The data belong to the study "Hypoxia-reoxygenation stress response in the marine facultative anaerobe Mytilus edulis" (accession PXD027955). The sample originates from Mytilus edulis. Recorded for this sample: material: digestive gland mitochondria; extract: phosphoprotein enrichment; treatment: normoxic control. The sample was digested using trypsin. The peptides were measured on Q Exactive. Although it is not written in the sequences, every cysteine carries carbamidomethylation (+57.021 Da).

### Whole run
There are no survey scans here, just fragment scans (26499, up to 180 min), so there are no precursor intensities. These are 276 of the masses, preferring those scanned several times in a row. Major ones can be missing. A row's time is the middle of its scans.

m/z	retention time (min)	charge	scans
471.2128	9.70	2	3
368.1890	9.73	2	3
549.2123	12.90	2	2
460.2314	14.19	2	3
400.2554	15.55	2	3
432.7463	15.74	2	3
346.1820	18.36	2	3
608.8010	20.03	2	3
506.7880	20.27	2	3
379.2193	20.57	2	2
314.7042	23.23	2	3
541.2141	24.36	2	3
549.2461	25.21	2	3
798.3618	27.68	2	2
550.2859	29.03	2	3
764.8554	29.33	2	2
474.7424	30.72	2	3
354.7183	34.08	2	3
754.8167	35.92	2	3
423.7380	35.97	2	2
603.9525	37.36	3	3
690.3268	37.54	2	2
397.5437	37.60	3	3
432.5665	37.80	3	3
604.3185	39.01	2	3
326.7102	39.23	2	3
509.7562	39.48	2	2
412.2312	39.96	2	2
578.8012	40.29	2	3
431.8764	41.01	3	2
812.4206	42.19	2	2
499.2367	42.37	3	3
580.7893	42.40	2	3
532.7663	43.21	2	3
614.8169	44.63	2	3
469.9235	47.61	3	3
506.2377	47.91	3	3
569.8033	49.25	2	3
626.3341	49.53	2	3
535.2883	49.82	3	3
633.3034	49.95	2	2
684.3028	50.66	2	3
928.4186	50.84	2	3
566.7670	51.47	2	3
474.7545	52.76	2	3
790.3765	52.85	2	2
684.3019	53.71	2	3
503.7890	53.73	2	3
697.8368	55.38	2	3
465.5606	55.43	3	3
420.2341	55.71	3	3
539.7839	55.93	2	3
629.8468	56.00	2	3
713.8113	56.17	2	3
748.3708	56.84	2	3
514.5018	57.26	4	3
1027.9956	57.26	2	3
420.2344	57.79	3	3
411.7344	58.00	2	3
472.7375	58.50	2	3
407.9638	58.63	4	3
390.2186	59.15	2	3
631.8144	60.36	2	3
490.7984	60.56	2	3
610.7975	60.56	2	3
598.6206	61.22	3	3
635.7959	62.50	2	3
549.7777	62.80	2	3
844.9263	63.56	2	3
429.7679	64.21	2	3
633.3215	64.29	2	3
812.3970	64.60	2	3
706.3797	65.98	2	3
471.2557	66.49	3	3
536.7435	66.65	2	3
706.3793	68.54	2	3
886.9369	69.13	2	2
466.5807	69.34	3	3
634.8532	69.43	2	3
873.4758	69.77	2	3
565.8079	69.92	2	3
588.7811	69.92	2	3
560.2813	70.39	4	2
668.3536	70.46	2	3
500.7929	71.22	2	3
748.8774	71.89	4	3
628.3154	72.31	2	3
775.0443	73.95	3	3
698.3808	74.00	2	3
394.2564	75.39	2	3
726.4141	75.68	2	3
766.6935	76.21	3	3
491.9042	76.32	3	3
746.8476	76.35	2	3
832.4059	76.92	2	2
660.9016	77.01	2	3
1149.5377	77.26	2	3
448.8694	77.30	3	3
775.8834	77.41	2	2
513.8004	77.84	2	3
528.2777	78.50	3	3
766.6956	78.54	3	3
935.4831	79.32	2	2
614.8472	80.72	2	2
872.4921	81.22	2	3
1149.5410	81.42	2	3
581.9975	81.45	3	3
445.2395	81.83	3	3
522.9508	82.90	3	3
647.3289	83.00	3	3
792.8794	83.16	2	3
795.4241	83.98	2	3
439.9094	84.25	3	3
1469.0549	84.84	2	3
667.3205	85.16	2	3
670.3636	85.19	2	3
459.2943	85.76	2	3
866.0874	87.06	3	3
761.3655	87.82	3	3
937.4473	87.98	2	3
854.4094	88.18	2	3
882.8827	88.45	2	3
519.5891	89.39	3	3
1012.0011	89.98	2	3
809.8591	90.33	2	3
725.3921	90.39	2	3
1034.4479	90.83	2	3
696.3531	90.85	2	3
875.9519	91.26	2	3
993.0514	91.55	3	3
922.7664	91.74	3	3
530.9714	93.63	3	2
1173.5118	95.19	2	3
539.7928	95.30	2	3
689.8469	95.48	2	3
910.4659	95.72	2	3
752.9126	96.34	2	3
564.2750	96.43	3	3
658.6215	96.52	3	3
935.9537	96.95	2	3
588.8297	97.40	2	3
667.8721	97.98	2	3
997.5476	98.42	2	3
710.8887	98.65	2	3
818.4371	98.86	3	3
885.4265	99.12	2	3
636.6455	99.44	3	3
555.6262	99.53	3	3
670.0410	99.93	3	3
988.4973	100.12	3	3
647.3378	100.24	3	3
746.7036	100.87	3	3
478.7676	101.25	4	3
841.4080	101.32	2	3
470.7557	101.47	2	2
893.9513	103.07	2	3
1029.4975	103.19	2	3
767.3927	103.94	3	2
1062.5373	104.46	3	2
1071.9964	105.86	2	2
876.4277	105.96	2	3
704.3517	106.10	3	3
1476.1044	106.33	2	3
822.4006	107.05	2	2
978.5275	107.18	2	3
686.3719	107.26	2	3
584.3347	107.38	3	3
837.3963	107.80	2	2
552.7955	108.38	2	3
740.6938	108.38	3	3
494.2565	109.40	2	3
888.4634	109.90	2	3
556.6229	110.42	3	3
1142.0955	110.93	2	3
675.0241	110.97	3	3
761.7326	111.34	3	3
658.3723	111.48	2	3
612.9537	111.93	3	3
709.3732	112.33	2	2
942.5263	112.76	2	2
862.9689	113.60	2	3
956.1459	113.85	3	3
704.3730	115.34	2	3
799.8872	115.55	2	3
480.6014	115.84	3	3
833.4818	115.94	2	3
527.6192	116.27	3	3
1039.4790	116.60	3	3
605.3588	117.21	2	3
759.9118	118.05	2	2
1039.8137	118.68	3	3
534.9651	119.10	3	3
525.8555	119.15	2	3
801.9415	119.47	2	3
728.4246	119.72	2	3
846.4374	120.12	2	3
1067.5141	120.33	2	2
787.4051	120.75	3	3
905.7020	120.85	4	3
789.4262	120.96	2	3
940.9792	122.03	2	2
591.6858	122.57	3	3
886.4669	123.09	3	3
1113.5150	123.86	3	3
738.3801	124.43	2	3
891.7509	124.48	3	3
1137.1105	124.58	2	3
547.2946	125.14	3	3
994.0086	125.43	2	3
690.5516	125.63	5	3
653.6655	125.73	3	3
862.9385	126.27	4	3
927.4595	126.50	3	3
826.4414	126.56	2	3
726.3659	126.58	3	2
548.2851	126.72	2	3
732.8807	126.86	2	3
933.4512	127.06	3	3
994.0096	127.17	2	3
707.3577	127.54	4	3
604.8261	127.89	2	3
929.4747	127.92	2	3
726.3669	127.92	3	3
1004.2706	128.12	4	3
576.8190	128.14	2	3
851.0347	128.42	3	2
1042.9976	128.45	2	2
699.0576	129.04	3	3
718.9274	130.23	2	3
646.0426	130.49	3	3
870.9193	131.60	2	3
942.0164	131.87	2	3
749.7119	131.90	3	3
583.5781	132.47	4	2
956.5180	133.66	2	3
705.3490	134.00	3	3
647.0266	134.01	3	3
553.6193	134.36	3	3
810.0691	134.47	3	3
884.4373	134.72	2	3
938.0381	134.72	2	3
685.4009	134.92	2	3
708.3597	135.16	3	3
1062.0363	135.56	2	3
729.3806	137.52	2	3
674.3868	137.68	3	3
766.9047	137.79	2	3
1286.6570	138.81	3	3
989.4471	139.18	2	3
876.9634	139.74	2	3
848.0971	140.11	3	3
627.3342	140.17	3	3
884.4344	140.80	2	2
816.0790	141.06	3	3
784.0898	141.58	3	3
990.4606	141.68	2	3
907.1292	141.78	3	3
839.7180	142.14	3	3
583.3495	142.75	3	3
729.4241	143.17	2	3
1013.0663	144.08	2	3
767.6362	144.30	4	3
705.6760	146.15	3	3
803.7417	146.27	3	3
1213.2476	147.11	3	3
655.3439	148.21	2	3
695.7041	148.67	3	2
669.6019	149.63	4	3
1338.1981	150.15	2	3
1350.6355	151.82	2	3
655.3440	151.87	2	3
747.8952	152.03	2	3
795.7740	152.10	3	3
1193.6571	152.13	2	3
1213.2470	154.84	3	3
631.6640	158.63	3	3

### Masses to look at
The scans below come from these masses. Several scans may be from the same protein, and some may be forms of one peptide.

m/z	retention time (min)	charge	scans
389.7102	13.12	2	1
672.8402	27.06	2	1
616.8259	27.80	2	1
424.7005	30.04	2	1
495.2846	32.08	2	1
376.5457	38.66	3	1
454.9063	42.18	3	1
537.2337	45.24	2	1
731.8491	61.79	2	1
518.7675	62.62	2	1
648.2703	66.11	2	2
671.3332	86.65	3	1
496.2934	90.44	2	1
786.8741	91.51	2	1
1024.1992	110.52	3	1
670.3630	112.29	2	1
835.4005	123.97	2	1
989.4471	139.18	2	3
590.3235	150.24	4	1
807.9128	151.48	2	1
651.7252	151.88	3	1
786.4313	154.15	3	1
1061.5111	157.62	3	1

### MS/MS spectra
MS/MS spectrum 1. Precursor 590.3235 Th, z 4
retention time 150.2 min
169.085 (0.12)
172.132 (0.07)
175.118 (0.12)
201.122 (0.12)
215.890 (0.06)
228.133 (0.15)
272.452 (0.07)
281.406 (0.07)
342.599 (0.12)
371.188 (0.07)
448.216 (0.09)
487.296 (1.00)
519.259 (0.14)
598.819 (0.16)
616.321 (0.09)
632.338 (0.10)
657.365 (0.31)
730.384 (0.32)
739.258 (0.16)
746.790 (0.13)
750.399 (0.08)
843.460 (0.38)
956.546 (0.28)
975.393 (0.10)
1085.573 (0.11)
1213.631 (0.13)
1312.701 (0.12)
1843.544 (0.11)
Top candidate: AGVQYILDSVVQELLQDPSKR
ID confidence: 0.99
Protein: MAN2B1 (MEDL_35758, A0A8S3SWH9)
Ions assigned:
  175.118 y1
  228.133 b3
  371.188 internal-QEL
  448.216 internal-GVQY
  487.296 y4
  519.259 b5
  598.819 y10-NH3^2
  632.338 b6
  730.384 y6
  843.460 y7
  956.546 y8
  1213.631 y10
  1312.701 y11

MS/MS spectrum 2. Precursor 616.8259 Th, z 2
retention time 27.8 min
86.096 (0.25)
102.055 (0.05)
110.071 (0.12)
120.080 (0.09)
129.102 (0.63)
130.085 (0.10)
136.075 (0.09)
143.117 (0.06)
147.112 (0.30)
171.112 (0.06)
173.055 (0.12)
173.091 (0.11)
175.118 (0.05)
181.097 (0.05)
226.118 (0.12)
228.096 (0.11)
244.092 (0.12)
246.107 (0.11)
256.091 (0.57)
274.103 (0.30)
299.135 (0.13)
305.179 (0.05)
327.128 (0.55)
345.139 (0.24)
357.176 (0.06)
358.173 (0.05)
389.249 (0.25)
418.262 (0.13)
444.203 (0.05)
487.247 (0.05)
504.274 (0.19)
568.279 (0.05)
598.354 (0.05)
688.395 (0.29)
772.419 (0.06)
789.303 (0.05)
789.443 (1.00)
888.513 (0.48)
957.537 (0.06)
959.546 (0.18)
Top candidate: DGTAVTAIDNKK
ID confidence: 0.99
Protein: Citrate synthase (MEDL_8294, A0A8S3QET5)
Ions assigned:
  86.096 L/I immonium
  129.102 y1-H2O
  130.085 y1-NH3
  143.117 internal-AV-CO
  147.112 y1
  171.112 internal-AV
  173.055 b2
  173.091 internal-TA
  246.107 a3
  256.091 b3-H2O
  274.103 b3
  327.128 b4-H2O
  345.139 b4
  358.173 internal-DNK
  389.249 y3
  444.203 b5
  487.247 y4-NH3
  504.274 y4
  688.395 y6
  772.419 y7-NH3
  789.443 y7
  888.513 y8
  959.546 y9

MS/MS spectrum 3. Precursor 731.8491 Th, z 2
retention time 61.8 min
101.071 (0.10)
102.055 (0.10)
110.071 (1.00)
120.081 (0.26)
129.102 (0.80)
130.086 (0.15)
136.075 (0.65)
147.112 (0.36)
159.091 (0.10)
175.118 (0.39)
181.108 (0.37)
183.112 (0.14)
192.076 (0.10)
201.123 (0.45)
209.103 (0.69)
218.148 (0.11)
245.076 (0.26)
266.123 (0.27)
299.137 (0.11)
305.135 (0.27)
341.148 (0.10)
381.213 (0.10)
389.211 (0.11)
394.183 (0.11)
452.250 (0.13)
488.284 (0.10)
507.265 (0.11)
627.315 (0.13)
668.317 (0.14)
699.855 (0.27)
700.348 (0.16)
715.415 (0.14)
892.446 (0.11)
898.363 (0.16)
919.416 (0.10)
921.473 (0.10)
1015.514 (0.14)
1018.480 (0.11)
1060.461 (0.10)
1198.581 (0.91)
Top candidate: HANAIEDM[+15.9949]LAYAK
ID confidence: 0.90
Protein: PSMD1 (MEDL_53871, A0A8S3UG90)
Ions assigned:
  102.055 E immonium
  110.071 H immonium
  129.102 y1-H2O
  130.086 y1-NH3
  136.075 Y immonium
  147.112 y1
  181.108 a2
  201.123 y2-NH3
  209.103 b2
  218.148 y2
  245.076 internal-ED
  305.135 b3-H2O
  381.213 y3
  394.183 b4
  452.250 y4
  507.265 b5
  699.855 precursor-CH4SO^2
  898.363 b8

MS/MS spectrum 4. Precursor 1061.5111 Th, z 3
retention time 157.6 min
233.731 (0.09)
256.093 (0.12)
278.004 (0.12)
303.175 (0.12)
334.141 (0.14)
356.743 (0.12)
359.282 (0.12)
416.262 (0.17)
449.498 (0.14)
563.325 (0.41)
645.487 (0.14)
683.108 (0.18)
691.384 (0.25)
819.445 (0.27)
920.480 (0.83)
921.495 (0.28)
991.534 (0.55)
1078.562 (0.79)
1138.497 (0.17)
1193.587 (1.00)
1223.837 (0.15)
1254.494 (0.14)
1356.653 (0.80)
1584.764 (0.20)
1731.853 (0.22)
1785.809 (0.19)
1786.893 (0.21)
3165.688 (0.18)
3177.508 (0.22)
Top candidate: GTEENLLM[+15.9949]AYQIAFDLYDSATQQFLQR selected as M+1
ID confidence: 0.98
Protein: PSMD1 (MEDL_53871, A0A8S3UG90)
Ions assigned:
  303.175 y2
  334.141 internal-AFD
  416.262 y3
  563.325 y4
  691.384 y5
  819.445 y6
  920.480 y7
  991.534 y8
  1078.562 y9
  1138.497 b10
  1193.587 y10
  1356.653 y11
  1584.764 y13
  1731.853 y14
  1785.809 y15-NH3

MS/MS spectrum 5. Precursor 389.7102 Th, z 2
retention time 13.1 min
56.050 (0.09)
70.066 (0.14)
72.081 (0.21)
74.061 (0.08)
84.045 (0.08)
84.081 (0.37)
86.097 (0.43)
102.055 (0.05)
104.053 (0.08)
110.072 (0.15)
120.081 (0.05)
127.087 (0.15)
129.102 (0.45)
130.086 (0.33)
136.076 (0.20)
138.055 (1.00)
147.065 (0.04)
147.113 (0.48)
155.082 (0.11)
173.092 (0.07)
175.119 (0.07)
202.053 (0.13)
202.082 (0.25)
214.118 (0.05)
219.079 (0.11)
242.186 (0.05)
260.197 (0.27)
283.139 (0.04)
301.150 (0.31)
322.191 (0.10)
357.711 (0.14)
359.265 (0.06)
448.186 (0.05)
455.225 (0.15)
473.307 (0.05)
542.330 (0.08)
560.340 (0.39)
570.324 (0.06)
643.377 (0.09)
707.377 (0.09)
Top candidate: AM[+15.9949]SNVLK
ID confidence: 0.99
Protein: Large ribosomal subunit protein uL15m (MEDL_67287, A0A8S3VDF7)
Ions assigned:
  72.081 V immonium
  84.081 K-NH3 immonium
  86.097 L/I immonium
  104.053 M immonium
  129.102 y1-H2O
  130.086 y1-NH3
  147.113 y1
  155.082 b2-CH4SO
  219.079 b2
  242.186 y2-H2O
  260.197 y2
  283.139 internal-SNV-H2O
  301.150 internal-SNV
  357.711 precursor-CH4SO^2
  359.265 y3
  448.186 internal-M[+15.9949]SNV
  455.225 b5-CH4SO
  473.307 y4
  542.330 y5-H2O
  560.340 y5
  643.377 y6-CH4SO
  707.377 y6

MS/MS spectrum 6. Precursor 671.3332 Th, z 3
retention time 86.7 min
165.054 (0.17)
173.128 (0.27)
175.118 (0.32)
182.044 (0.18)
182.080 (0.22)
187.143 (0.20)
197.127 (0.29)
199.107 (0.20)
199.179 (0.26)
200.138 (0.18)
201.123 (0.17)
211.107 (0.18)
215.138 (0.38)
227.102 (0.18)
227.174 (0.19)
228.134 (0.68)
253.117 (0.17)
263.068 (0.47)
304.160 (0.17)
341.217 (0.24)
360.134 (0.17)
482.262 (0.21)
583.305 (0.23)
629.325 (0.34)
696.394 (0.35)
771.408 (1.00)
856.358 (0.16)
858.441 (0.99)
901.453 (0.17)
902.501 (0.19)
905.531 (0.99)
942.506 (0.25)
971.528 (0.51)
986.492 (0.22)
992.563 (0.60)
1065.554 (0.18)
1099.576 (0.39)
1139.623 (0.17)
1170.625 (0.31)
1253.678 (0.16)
Top candidate: LTDFGFCAQLSPEQNKR selected as M+1
ID confidence: 0.90
Protein: non-specific serine/threonine protein kinase (MEDL_68198, A0A8S3VL10)
Ions assigned:
  175.118 y1
  187.143 a2
  197.127 b2-H2O
  215.138 b2
  360.134 internal-CAQ
  771.408 y6
  858.441 y7
  971.528 y8
  1099.576 y9
  1170.625 y10

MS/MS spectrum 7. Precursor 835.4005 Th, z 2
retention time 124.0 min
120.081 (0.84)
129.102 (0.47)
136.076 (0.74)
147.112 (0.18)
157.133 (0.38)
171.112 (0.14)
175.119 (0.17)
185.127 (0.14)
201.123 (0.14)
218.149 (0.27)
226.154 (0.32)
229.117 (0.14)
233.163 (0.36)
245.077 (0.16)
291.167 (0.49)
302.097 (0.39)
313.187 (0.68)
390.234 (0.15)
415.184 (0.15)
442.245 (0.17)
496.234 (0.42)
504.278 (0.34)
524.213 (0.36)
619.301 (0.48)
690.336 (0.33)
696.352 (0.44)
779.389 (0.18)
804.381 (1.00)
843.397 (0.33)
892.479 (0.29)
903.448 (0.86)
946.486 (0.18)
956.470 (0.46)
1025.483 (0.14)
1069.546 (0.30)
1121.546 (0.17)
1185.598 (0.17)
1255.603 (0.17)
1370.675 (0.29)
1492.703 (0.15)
Top candidate: IGEDADLLM[+15.9949]SLYDAK
ID confidence: 0.99
Protein: DOCK1 (MEDL_5182, A0A8S3Q4U3)
Ions assigned:
  129.102 y1-H2O
  136.076 Y immonium
  147.112 y1
  171.112 b2
  201.123 y2-NH3
  218.149 y2
  302.097 internal-GED
  415.184 b4
  496.234 y4
  619.301 y11-H2O^2
  696.352 y6
  779.389 y7-CH4SO
  843.397 y7
  956.470 y8
  1069.546 y9
  1255.603 y11
  1370.675 y12
  1492.703 y14-CH4SO

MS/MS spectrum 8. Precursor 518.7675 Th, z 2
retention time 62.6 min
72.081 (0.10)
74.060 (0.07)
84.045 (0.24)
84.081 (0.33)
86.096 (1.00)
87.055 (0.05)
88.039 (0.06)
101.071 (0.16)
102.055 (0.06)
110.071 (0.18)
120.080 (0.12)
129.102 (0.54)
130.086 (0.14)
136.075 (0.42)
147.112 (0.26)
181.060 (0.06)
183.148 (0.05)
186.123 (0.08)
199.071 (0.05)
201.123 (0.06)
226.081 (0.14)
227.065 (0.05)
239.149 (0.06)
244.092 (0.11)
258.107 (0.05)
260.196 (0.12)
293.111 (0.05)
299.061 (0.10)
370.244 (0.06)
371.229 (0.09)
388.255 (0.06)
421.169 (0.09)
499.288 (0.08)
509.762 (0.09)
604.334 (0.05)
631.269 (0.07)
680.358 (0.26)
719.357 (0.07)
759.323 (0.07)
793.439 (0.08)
Top candidate: QDIYEQLK
ID confidence: 0.99
Protein: PSMD1 (MEDL_53871, A0A8S3UG90)
Ions assigned:
  84.045 E-H2O immonium
  84.081 K-NH3 immonium
  86.096 L/I immonium
  88.039 D immonium
  101.071 a1
  102.055 E immonium
  129.102 y1-H2O
  130.086 y1-NH3
  136.075 Y immonium
  147.112 y1
  226.081 b2-H2O
  227.065 b2-NH3
  244.092 b2
  258.107 internal-EQ
  260.196 y2
  293.111 internal-YE
  370.244 y3-H2O
  371.229 y3-NH3
  388.255 y3
  421.169 internal-YEQ
  499.288 y4-H2O
  509.762 precursor-H2O^2
  631.269 b5-H2O
  680.358 y5
  759.323 b6-H2O
  793.439 y6

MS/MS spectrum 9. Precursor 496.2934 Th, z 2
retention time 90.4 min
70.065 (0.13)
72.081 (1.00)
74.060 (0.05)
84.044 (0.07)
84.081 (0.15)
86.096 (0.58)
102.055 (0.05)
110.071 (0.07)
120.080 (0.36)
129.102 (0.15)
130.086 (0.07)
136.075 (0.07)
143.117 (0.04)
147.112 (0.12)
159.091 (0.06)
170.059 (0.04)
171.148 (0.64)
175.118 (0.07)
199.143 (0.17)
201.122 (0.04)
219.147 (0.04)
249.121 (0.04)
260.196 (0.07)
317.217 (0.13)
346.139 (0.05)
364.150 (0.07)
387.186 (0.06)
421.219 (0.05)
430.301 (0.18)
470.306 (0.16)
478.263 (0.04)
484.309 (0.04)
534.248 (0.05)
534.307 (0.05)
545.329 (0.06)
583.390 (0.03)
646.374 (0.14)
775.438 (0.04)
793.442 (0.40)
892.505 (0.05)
Top candidate: VVFTDLGIK
ID confidence: 0.99
Protein: DOCK1 (MEDL_5182, A0A8S3Q4U3)
Ions assigned:
  72.081 V immonium
  74.060 T immonium
  84.081 K-NH3 immonium
  86.096 L/I immonium
  120.080 F immonium
  129.102 y1-H2O
  130.086 y1-NH3
  147.112 y1
  171.148 a2
  199.143 b2
  249.121 internal-FT
  260.196 y2
  317.217 y3
  346.139 internal-FTD-H2O
  364.150 internal-FTD
  387.186 internal-TDLG
  430.301 y4
  545.329 y5
  646.374 y6
  775.438 y7-H2O
  793.442 y7
  892.505 y8

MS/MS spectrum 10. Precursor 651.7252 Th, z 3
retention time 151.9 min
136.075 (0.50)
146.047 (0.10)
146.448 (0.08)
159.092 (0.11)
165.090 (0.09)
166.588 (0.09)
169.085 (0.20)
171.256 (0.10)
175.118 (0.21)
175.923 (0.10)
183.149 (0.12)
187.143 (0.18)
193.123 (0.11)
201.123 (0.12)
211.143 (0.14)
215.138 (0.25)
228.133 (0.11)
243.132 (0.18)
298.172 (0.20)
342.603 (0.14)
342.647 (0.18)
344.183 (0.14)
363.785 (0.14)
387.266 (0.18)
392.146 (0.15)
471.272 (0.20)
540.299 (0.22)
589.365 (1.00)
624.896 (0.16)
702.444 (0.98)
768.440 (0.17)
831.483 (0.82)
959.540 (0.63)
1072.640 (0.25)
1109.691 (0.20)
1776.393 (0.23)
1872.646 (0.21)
Top candidate: ITTLELPLIQEITTVLR
ID confidence: 0.99
Protein: DOCK1 (MEDL_5182, A0A8S3Q4U3)
Ions assigned:
  175.118 y1
  183.149 internal-LP-CO
  187.143 a2
  201.123 internal-TV
  211.143 internal-LP
  215.138 b2
  243.132 internal-LE
  298.172 b3-H2O
  387.266 y3
  471.272 y8-H2O^2
  540.299 b5-H2O
  589.365 y5
  702.444 y6
  768.440 b7
  831.483 y7
  959.540 y8
  1072.640 y9

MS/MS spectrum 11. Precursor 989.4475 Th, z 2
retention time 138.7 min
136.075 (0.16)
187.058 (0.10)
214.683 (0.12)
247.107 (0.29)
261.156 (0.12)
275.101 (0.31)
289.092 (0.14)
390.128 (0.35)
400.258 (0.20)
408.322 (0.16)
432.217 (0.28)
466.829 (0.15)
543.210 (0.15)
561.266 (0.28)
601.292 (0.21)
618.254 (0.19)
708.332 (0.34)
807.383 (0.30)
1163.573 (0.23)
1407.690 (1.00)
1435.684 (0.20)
Top candidate: EYDYPFENLVFEGGGNK
ID confidence: 0.90
Protein: Uncharacterized protein (MEDL_35610, A0A8S3SUQ1)
Ions assigned:
  136.075 Y immonium
  261.156 y2
  275.101 b2-H2O
  390.128 b3-H2O
  432.217 y5
  561.266 y6
  708.332 y7
  1163.573 y11
  1407.690 y13

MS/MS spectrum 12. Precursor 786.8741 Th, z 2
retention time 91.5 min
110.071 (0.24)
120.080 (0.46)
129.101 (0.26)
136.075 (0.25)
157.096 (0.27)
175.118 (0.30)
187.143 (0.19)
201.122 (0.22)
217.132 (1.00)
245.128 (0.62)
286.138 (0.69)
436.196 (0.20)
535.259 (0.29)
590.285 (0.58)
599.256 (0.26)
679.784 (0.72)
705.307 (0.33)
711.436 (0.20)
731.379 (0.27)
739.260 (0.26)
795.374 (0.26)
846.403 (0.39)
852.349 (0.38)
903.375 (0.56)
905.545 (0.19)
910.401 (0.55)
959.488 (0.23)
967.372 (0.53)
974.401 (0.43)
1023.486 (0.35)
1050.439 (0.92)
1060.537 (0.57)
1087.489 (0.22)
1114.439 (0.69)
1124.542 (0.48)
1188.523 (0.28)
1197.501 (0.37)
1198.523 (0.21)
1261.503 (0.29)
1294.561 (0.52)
Top candidate: VGEVTLDM[+15.9949]IYGGM[+15.9949]R
ID confidence: 0.99
Protein: Citrate synthase (MEDL_8294, A0A8S3QET5)
Ions assigned:
  129.101 a2
  136.075 Y immonium
  157.096 b2
  175.118 y1
  286.138 b3
  436.196 y4
  535.259 y5-CH4SO
  599.256 y5
  795.374 y7-CH4SO
  910.401 y8-CH4SO
  974.401 y8
  1023.486 y9-CH4SO
  1087.489 y9
  1188.523 y10
Probable second peptide in the scan: LTPFFDM[+15.9949]DSEAQR (2+, m/z 786.85): y5 590.285, y6 705.307, y7 852.349, y8 967.372, y9 1114.439, y10 1261.503

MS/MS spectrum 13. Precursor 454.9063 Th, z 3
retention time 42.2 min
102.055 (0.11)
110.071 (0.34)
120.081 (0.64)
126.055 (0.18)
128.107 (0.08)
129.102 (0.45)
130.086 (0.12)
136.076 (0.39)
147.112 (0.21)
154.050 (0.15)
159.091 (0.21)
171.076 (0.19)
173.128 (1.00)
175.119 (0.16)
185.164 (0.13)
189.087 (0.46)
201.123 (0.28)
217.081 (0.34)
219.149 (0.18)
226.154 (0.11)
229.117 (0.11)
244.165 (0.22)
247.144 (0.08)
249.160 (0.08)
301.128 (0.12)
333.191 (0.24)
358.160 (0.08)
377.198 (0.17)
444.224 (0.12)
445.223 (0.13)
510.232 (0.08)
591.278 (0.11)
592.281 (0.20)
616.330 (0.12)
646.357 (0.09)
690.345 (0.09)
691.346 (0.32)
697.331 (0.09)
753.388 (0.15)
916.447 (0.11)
Top candidate: SLVFYHEDKPK
ID confidence: 0.99
Protein: DOCK1 (MEDL_5182, A0A8S3Q4U3)
Ions assigned:
  102.055 E immonium
  110.071 H immonium
  120.081 F immonium
  129.102 y1-H2O
  130.086 y1-NH3
  136.076 Y immonium
  147.112 y1
  173.128 a2
  201.123 b2
  219.149 internal-VF-CO
  226.154 y2-H2O
  244.165 y2
  247.144 internal-VF
  301.128 internal-YH
  377.198 y6^2
  510.232 internal-HEDK
  616.330 y5
  753.388 y6
  916.447 y7

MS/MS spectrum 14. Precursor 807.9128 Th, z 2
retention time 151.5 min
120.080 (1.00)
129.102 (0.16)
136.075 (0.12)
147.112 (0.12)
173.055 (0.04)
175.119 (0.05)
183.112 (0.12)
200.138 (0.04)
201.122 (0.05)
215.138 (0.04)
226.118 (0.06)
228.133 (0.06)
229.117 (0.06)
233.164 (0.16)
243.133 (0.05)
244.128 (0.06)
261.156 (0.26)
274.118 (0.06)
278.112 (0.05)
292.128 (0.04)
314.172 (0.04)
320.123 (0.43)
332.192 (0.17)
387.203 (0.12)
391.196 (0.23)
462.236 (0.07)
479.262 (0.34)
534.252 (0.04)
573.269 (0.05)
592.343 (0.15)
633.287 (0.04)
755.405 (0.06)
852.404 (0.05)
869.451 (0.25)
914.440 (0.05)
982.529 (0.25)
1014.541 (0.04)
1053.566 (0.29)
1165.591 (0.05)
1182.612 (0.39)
Top candidate: GDFLEAINYLFANK
ID confidence: 0.99
Protein: PARP6_8 (MEDL_35850, A0A8S3SQQ1)
Ions assigned:
  120.080 F immonium
  129.102 y1-H2O
  136.075 Y immonium
  147.112 y1
  173.055 b2
  200.138 internal-IN-CO
  215.138 internal-LE-CO
  228.133 internal-IN
  243.133 internal-LE
  244.128 y2-NH3
  261.156 y2
  278.112 internal-NY
  292.128 a3
  314.172 internal-LEA
  320.123 b3
  332.192 y3
  391.196 internal-INY
  462.236 y4-NH3
  479.262 y4
  592.343 y5
  633.287 b6
  755.405 y6
  869.451 y7
  982.529 y8
  1053.566 y9
  1165.591 y10-NH3
  1182.612 y10

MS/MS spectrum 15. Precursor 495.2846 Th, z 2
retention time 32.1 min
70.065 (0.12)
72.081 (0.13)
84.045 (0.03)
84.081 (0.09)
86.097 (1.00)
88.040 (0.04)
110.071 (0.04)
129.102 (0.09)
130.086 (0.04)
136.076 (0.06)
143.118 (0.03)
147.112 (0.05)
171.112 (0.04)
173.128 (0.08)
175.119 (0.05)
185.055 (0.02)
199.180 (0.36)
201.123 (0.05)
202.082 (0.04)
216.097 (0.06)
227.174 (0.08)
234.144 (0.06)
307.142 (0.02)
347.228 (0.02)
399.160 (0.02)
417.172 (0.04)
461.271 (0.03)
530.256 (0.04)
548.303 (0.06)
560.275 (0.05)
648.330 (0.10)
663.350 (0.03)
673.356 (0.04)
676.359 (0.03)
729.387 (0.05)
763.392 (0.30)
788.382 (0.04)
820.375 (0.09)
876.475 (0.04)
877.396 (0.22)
Top candidate: LLSQSNISK
ID confidence: 0.99
Protein: non-specific serine/threonine protein kinase (MEDL_68198, A0A8S3VL10)
Ions assigned:
  84.045 Q-NH3 immonium
  84.081 K-NH3 immonium
  86.097 L/I immonium
  129.102 y1-H2O
  130.086 y1-NH3
  147.112 y1
  173.128 internal-LS-CO
  199.180 a2
  201.123 internal-LS
  202.082 internal-SN
  216.097 internal-SQ
  227.174 b2
  234.144 y2
  347.228 y3
  417.172 internal-SQSN
  461.271 y4
  548.303 y5
  676.359 y6
  763.392 y7
  876.475 y8

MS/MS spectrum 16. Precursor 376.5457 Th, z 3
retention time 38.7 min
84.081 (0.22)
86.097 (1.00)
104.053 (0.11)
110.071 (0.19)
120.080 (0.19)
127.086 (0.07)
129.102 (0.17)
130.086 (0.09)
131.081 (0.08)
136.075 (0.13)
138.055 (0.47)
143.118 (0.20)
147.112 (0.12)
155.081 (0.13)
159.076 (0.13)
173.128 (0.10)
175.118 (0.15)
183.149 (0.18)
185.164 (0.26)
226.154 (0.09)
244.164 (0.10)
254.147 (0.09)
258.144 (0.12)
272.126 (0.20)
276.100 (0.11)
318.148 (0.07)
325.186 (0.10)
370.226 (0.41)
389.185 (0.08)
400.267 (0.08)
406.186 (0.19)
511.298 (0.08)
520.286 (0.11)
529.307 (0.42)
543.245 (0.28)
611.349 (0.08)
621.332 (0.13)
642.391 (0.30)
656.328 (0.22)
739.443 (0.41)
Top candidate: AM[+15.9949]GLPLERPK
ID confidence: 0.99
Protein: Citrate synthase (MEDL_8294, A0A8S3QET5)
Ions assigned:
  84.081 K-NH3 immonium
  86.097 L/I immonium
  104.053 M immonium
  129.102 y1-H2O
  130.086 y1-NH3
  147.112 y1
  155.081 b2-CH4SO
  226.154 y2-H2O
  244.164 y2
  276.100 b3
  318.148 internal-M[+15.9949]GL
  325.186 b4-CH4SO
  370.226 y6^2
  389.185 b4
  400.267 y3
  511.298 y4-H2O
  520.286 y9-NH3^2
  529.307 y4
  642.391 y5
  739.443 y6

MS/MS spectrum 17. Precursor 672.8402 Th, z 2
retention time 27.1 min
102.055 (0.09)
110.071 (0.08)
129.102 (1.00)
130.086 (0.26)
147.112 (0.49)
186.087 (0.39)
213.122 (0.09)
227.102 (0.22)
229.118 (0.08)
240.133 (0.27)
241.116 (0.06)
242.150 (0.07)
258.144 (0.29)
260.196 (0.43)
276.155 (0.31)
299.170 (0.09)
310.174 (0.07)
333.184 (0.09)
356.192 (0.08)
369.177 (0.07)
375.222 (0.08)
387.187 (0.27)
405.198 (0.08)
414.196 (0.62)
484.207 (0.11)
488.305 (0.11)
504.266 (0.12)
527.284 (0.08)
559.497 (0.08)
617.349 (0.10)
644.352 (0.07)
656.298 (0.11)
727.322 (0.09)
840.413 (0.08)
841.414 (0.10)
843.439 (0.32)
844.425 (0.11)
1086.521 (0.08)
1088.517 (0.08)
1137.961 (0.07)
Top candidate: KEENPEIVEEK selected as M+1
ID confidence: 0.99
Protein: RGS (MEDL_11788, A0A8S3QPX9)
Ions assigned:
  102.055 E immonium
  129.102 y1-H2O
  130.086 y1-NH3
  147.112 y1
  227.102 internal-PE
  229.118 internal-VE
  240.133 b2-H2O
  241.116 b2-NH3
  258.144 b2
  276.155 y2
  369.177 b3-H2O
  387.187 b3
  405.198 y3
  484.207 b4-NH3
  504.266 y4
  617.349 y5
  727.322 b6
  840.413 b7
  841.414 b7 iso1
  843.439 y7
  1086.521 y9

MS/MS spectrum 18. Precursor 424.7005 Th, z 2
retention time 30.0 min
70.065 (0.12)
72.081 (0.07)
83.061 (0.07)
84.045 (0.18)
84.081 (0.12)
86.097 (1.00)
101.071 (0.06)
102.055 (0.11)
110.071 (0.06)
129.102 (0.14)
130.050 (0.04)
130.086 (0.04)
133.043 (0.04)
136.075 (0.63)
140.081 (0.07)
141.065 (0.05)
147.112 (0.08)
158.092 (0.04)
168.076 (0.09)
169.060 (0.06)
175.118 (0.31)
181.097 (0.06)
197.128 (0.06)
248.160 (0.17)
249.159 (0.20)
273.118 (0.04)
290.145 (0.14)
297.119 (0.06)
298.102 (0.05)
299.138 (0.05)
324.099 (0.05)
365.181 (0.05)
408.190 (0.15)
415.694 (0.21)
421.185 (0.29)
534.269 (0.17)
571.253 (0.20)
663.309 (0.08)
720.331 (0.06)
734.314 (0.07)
Top candidate: QGELMDR
ID confidence: 0.99
Protein: ERV29 (MEDL_10644, A0A8S3QGC0)
Ions assigned:
  84.045 E-H2O immonium
  86.097 L/I immonium
  101.071 a1
  102.055 E immonium
  158.092 a2
  168.076 b2-H2O
  169.060 b2-NH3
  175.118 y1
  273.118 y2-NH3
  290.145 y2
  297.119 b3-H2O
  298.102 b3-NH3
  415.694 precursor-H2O^2
  421.185 y3
  534.269 y4
  663.309 y5
  720.331 y6

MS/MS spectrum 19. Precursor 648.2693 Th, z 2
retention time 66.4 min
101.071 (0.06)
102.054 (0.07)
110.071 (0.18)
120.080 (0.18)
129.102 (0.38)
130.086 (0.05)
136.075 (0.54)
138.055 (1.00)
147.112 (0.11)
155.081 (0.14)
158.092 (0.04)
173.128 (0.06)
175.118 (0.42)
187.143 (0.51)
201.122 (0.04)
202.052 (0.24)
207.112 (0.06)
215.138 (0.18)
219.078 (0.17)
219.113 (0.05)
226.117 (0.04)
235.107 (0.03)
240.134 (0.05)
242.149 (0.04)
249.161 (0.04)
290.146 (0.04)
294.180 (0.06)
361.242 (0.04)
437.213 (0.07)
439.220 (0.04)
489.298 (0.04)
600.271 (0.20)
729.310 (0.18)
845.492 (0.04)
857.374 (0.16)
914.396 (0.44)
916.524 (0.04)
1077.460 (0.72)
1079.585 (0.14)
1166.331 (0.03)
Top candidate: AM[+15.9949]YGQEYFDR
ID confidence: 0.99
Protein: PCME (MEDL_7284, A0A8S3QC97)
Ions assigned:
  101.071 Q immonium
  102.054 E immonium
  120.080 F immonium
  136.075 Y immonium
  155.081 b2-CH4SO
  158.092 y1-NH3
  175.118 y1
  219.078 b2
  290.146 y2
  437.213 y3
  600.271 y4
  729.310 y5
  857.374 y6
  914.396 y7
  1077.460 y8

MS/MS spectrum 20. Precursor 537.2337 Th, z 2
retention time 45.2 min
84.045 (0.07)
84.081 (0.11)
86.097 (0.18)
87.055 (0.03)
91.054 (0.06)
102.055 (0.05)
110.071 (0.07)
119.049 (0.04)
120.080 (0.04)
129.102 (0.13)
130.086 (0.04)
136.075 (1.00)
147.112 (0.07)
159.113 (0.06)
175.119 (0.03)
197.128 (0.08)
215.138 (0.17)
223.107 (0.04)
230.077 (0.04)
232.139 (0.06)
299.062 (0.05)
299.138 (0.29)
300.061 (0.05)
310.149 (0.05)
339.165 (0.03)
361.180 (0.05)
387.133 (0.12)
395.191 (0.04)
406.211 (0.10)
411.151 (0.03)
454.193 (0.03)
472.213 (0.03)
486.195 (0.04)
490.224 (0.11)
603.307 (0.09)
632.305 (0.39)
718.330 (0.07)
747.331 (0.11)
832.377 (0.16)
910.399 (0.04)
Top candidate: YYDPECVK
ID confidence: 0.99
Protein: Large ribosomal subunit protein uL15m (MEDL_67287, A0A8S3VDF7)
Ions assigned:
  84.045 E-H2O immonium
  84.081 K-NH3 immonium
  102.055 E immonium
  129.102 y1-H2O
  130.086 y1-NH3
  136.075 Y immonium
  147.112 y1
  299.138 a2
  387.133 internal-PEC
  406.211 y3
  632.305 y5
  747.331 y6
  910.399 y7
Probable second peptide in the scan: EINDIEEGR (2+, m/z 537.76): y1 175.119, y2 232.139, y3 361.180, y4 490.224, y5 603.307, y6 718.330, y7 832.377

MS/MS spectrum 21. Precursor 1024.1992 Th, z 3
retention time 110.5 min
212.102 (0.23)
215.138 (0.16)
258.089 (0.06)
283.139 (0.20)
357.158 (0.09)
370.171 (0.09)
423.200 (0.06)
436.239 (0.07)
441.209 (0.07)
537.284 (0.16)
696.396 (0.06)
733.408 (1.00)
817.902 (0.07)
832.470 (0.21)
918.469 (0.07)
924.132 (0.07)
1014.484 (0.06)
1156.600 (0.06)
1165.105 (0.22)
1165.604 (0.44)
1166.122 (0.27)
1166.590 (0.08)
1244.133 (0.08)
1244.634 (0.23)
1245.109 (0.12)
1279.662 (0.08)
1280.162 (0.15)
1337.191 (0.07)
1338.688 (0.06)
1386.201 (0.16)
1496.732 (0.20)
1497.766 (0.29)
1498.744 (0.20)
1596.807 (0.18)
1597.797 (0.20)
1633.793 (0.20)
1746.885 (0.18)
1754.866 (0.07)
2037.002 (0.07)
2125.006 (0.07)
Top candidate: TLSPNASAPCVLLLHGTEDYVVPVTSTTK
ID confidence: 0.90
Protein: PCME (MEDL_7284, A0A8S3QC97)
Ions assigned:
  212.102 internal-PN
  215.138 b2
  258.089 internal-PC
  283.139 internal-PNA
  357.158 internal-PCV
  370.171 internal-SPNA
  436.239 y4
  441.209 internal-PNASA
  537.284 y5
  733.408 y7
  832.470 y8
  1156.600 y21-NH3^2
  1165.105 y21^2
  1165.604 y21^2 iso1
  1244.133 y23^2
  1279.662 y24^2
  1280.162 y24^2 iso1
  1338.688 y12
  1496.732 y14
  1633.793 y15
  1746.885 y16

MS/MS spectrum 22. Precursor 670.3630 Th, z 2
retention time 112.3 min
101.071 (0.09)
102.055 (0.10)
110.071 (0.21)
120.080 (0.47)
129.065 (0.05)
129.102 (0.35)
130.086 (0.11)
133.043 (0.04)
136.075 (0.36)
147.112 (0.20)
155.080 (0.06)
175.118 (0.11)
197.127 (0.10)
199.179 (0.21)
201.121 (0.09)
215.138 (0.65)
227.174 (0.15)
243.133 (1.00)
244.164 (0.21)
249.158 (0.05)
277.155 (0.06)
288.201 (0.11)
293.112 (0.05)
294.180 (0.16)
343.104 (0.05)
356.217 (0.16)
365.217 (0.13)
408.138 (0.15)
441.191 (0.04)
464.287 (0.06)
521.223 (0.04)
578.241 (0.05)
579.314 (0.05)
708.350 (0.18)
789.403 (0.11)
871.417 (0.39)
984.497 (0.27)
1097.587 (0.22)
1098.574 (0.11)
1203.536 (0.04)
Top candidate: IEILYEDVAFK
ID confidence: 0.99
Protein: PSMD1 (MEDL_53871, A0A8S3UG90)
Ions assigned:
  102.055 E immonium
  120.080 F immonium
  129.102 y1-H2O
  130.086 y1-NH3
  136.075 Y immonium
  147.112 y1
  199.179 internal-IL-CO
  215.138 a2
  227.174 internal-IL
  243.133 b2
  277.155 y2-NH3
  293.112 internal-YE
  294.180 y2
  356.217 b3
  365.217 y3
  408.138 internal-YED
  464.287 y4
  521.223 internal-LYED
  579.314 y5
  708.350 y6
  871.417 y7
  984.497 y8
  1097.587 y9

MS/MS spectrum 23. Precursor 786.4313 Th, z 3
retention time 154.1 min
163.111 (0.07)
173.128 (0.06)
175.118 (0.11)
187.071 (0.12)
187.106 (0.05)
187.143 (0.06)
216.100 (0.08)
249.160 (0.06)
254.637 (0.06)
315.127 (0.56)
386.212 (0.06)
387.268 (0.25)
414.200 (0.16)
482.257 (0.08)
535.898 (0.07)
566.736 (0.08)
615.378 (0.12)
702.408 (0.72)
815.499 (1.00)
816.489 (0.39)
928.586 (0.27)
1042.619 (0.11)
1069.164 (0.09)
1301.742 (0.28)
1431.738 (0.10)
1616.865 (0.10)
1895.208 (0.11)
Top candidate: DAQVLTIWEGTTNILSLDVLR
ID confidence: 0.99
Protein: Acyl-CoA dehydrogenase family member 11 (MEDL_29000, A0A8S3S3K2)
Ions assigned:
  175.118 y1
  187.071 b2
  216.100 internal-TN
  315.127 b3
  387.268 y3
  414.200 b4
  615.378 y5
  702.408 y6
  815.499 y7
  928.586 y8
  1042.619 y9
  1301.742 y12
  1616.865 y14

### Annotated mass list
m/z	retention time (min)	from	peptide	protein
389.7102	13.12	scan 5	AM[+15.9949]SNVLK	Large ribosomal subunit protein uL15m (A0A8S3VDF7)
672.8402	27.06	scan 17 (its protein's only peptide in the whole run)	KEENPEIVEEK selected as M+1	RGS (A0A8S3QPX9) (rests on one peptide)
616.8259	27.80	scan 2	DGTAVTAIDNKK	Citrate synthase (A0A8S3QET5)
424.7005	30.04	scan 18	QGELMDR	ERV29 (A0A8S3QGC0)
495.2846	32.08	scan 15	LLSQSNISK	non-specific serine/threonine protein kinase (A0A8S3VL10)
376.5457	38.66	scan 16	AM[+15.9949]GLPLERPK	Citrate synthase (A0A8S3QET5)
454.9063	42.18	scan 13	SLVFYHEDKPK	DOCK1 (A0A8S3Q4U3)
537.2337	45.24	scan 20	YYDPECVK	Large ribosomal subunit protein uL15m (A0A8S3VDF7)
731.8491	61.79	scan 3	HANAIEDM[+15.9949]LAYAK	PSMD1 (A0A8S3UG90)
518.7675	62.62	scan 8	QDIYEQLK	PSMD1 (A0A8S3UG90)
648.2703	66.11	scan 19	AM[+15.9949]YGQEYFDR	PCME (A0A8S3QC97)
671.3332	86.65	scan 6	LTDFGFCAQLSPEQNKR selected as M+1	non-specific serine/threonine protein kinase (A0A8S3VL10)
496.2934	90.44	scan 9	VVFTDLGIK	DOCK1 (A0A8S3Q4U3)
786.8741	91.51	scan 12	VGEVTLDM[+15.9949]IYGGM[+15.9949]R	Citrate synthase (A0A8S3QET5)
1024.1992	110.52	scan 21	TLSPNASAPCVLLLHGTEDYVVPVTSTTK	PCME (A0A8S3QC97)
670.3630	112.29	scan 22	IEILYEDVAFK	PSMD1 (A0A8S3UG90)
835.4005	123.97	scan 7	IGEDADLLM[+15.9949]SLYDAK	DOCK1 (A0A8S3Q4U3)
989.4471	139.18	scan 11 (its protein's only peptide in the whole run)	EYDYPFENLVFEGGGNK	Uncharacterized protein (A0A8S3SUQ1) (rests on one peptide)
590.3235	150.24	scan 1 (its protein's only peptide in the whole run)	AGVQYILDSVVQELLQDPSKR	MAN2B1 (A0A8S3SWH9) (rests on one peptide)
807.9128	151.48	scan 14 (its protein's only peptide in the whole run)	GDFLEAINYLFANK	PARP6_8 (A0A8S3SQQ1) (rests on one peptide)
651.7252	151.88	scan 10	ITTLELPLIQEITTVLR	DOCK1 (A0A8S3Q4U3)
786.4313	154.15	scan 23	DAQVLTIWEGTTNILSLDVLR	Acyl-CoA dehydrogenase family member 11 (A0A8S3S3K2)
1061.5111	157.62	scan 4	GTEENLLM[+15.9949]AYQIAFDLYDSATQQFLQR selected as M+1	PSMD1 (A0A8S3UG90)

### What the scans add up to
- Scans 2, 12 and 16: 3 peptides of Citrate synthase (MEDL_8294, A0A8S3QET5). These scans cover residues 62-75, 227-238 and 445-454 of its 469 residues.
- Scans 3, 4, 8 and 22: 4 peptides of PSMD1 (MEDL_53871, A0A8S3UG90). These scans cover residues 46-56, 240-266, 488-495 and 522-534 of its 985 residues.
- Scans 5 and 20: 2 peptides of Large ribosomal subunit protein uL15m (MEDL_67287, A0A8S3VDF7). These scans cover residues 178-192 of its 296 residues.
- Scans 6 and 15: 2 peptides of non-specific serine/threonine protein kinase (MEDL_68198, A0A8S3VL10). These scans cover residues 162-170 and 455-471 of its 594 residues.
- Scans 7, 9, 10 and 13: 4 peptides of DOCK1 (MEDL_5182, A0A8S3Q4U3). These scans cover residues 115-131, 250-264, 294-302 and 494-504 of its 675 residues.
- Scans 19 and 21: 2 peptides of PCME (MEDL_7284, A0A8S3QC97). These scans cover residues 438-447 and 456-484 of its 547 residues.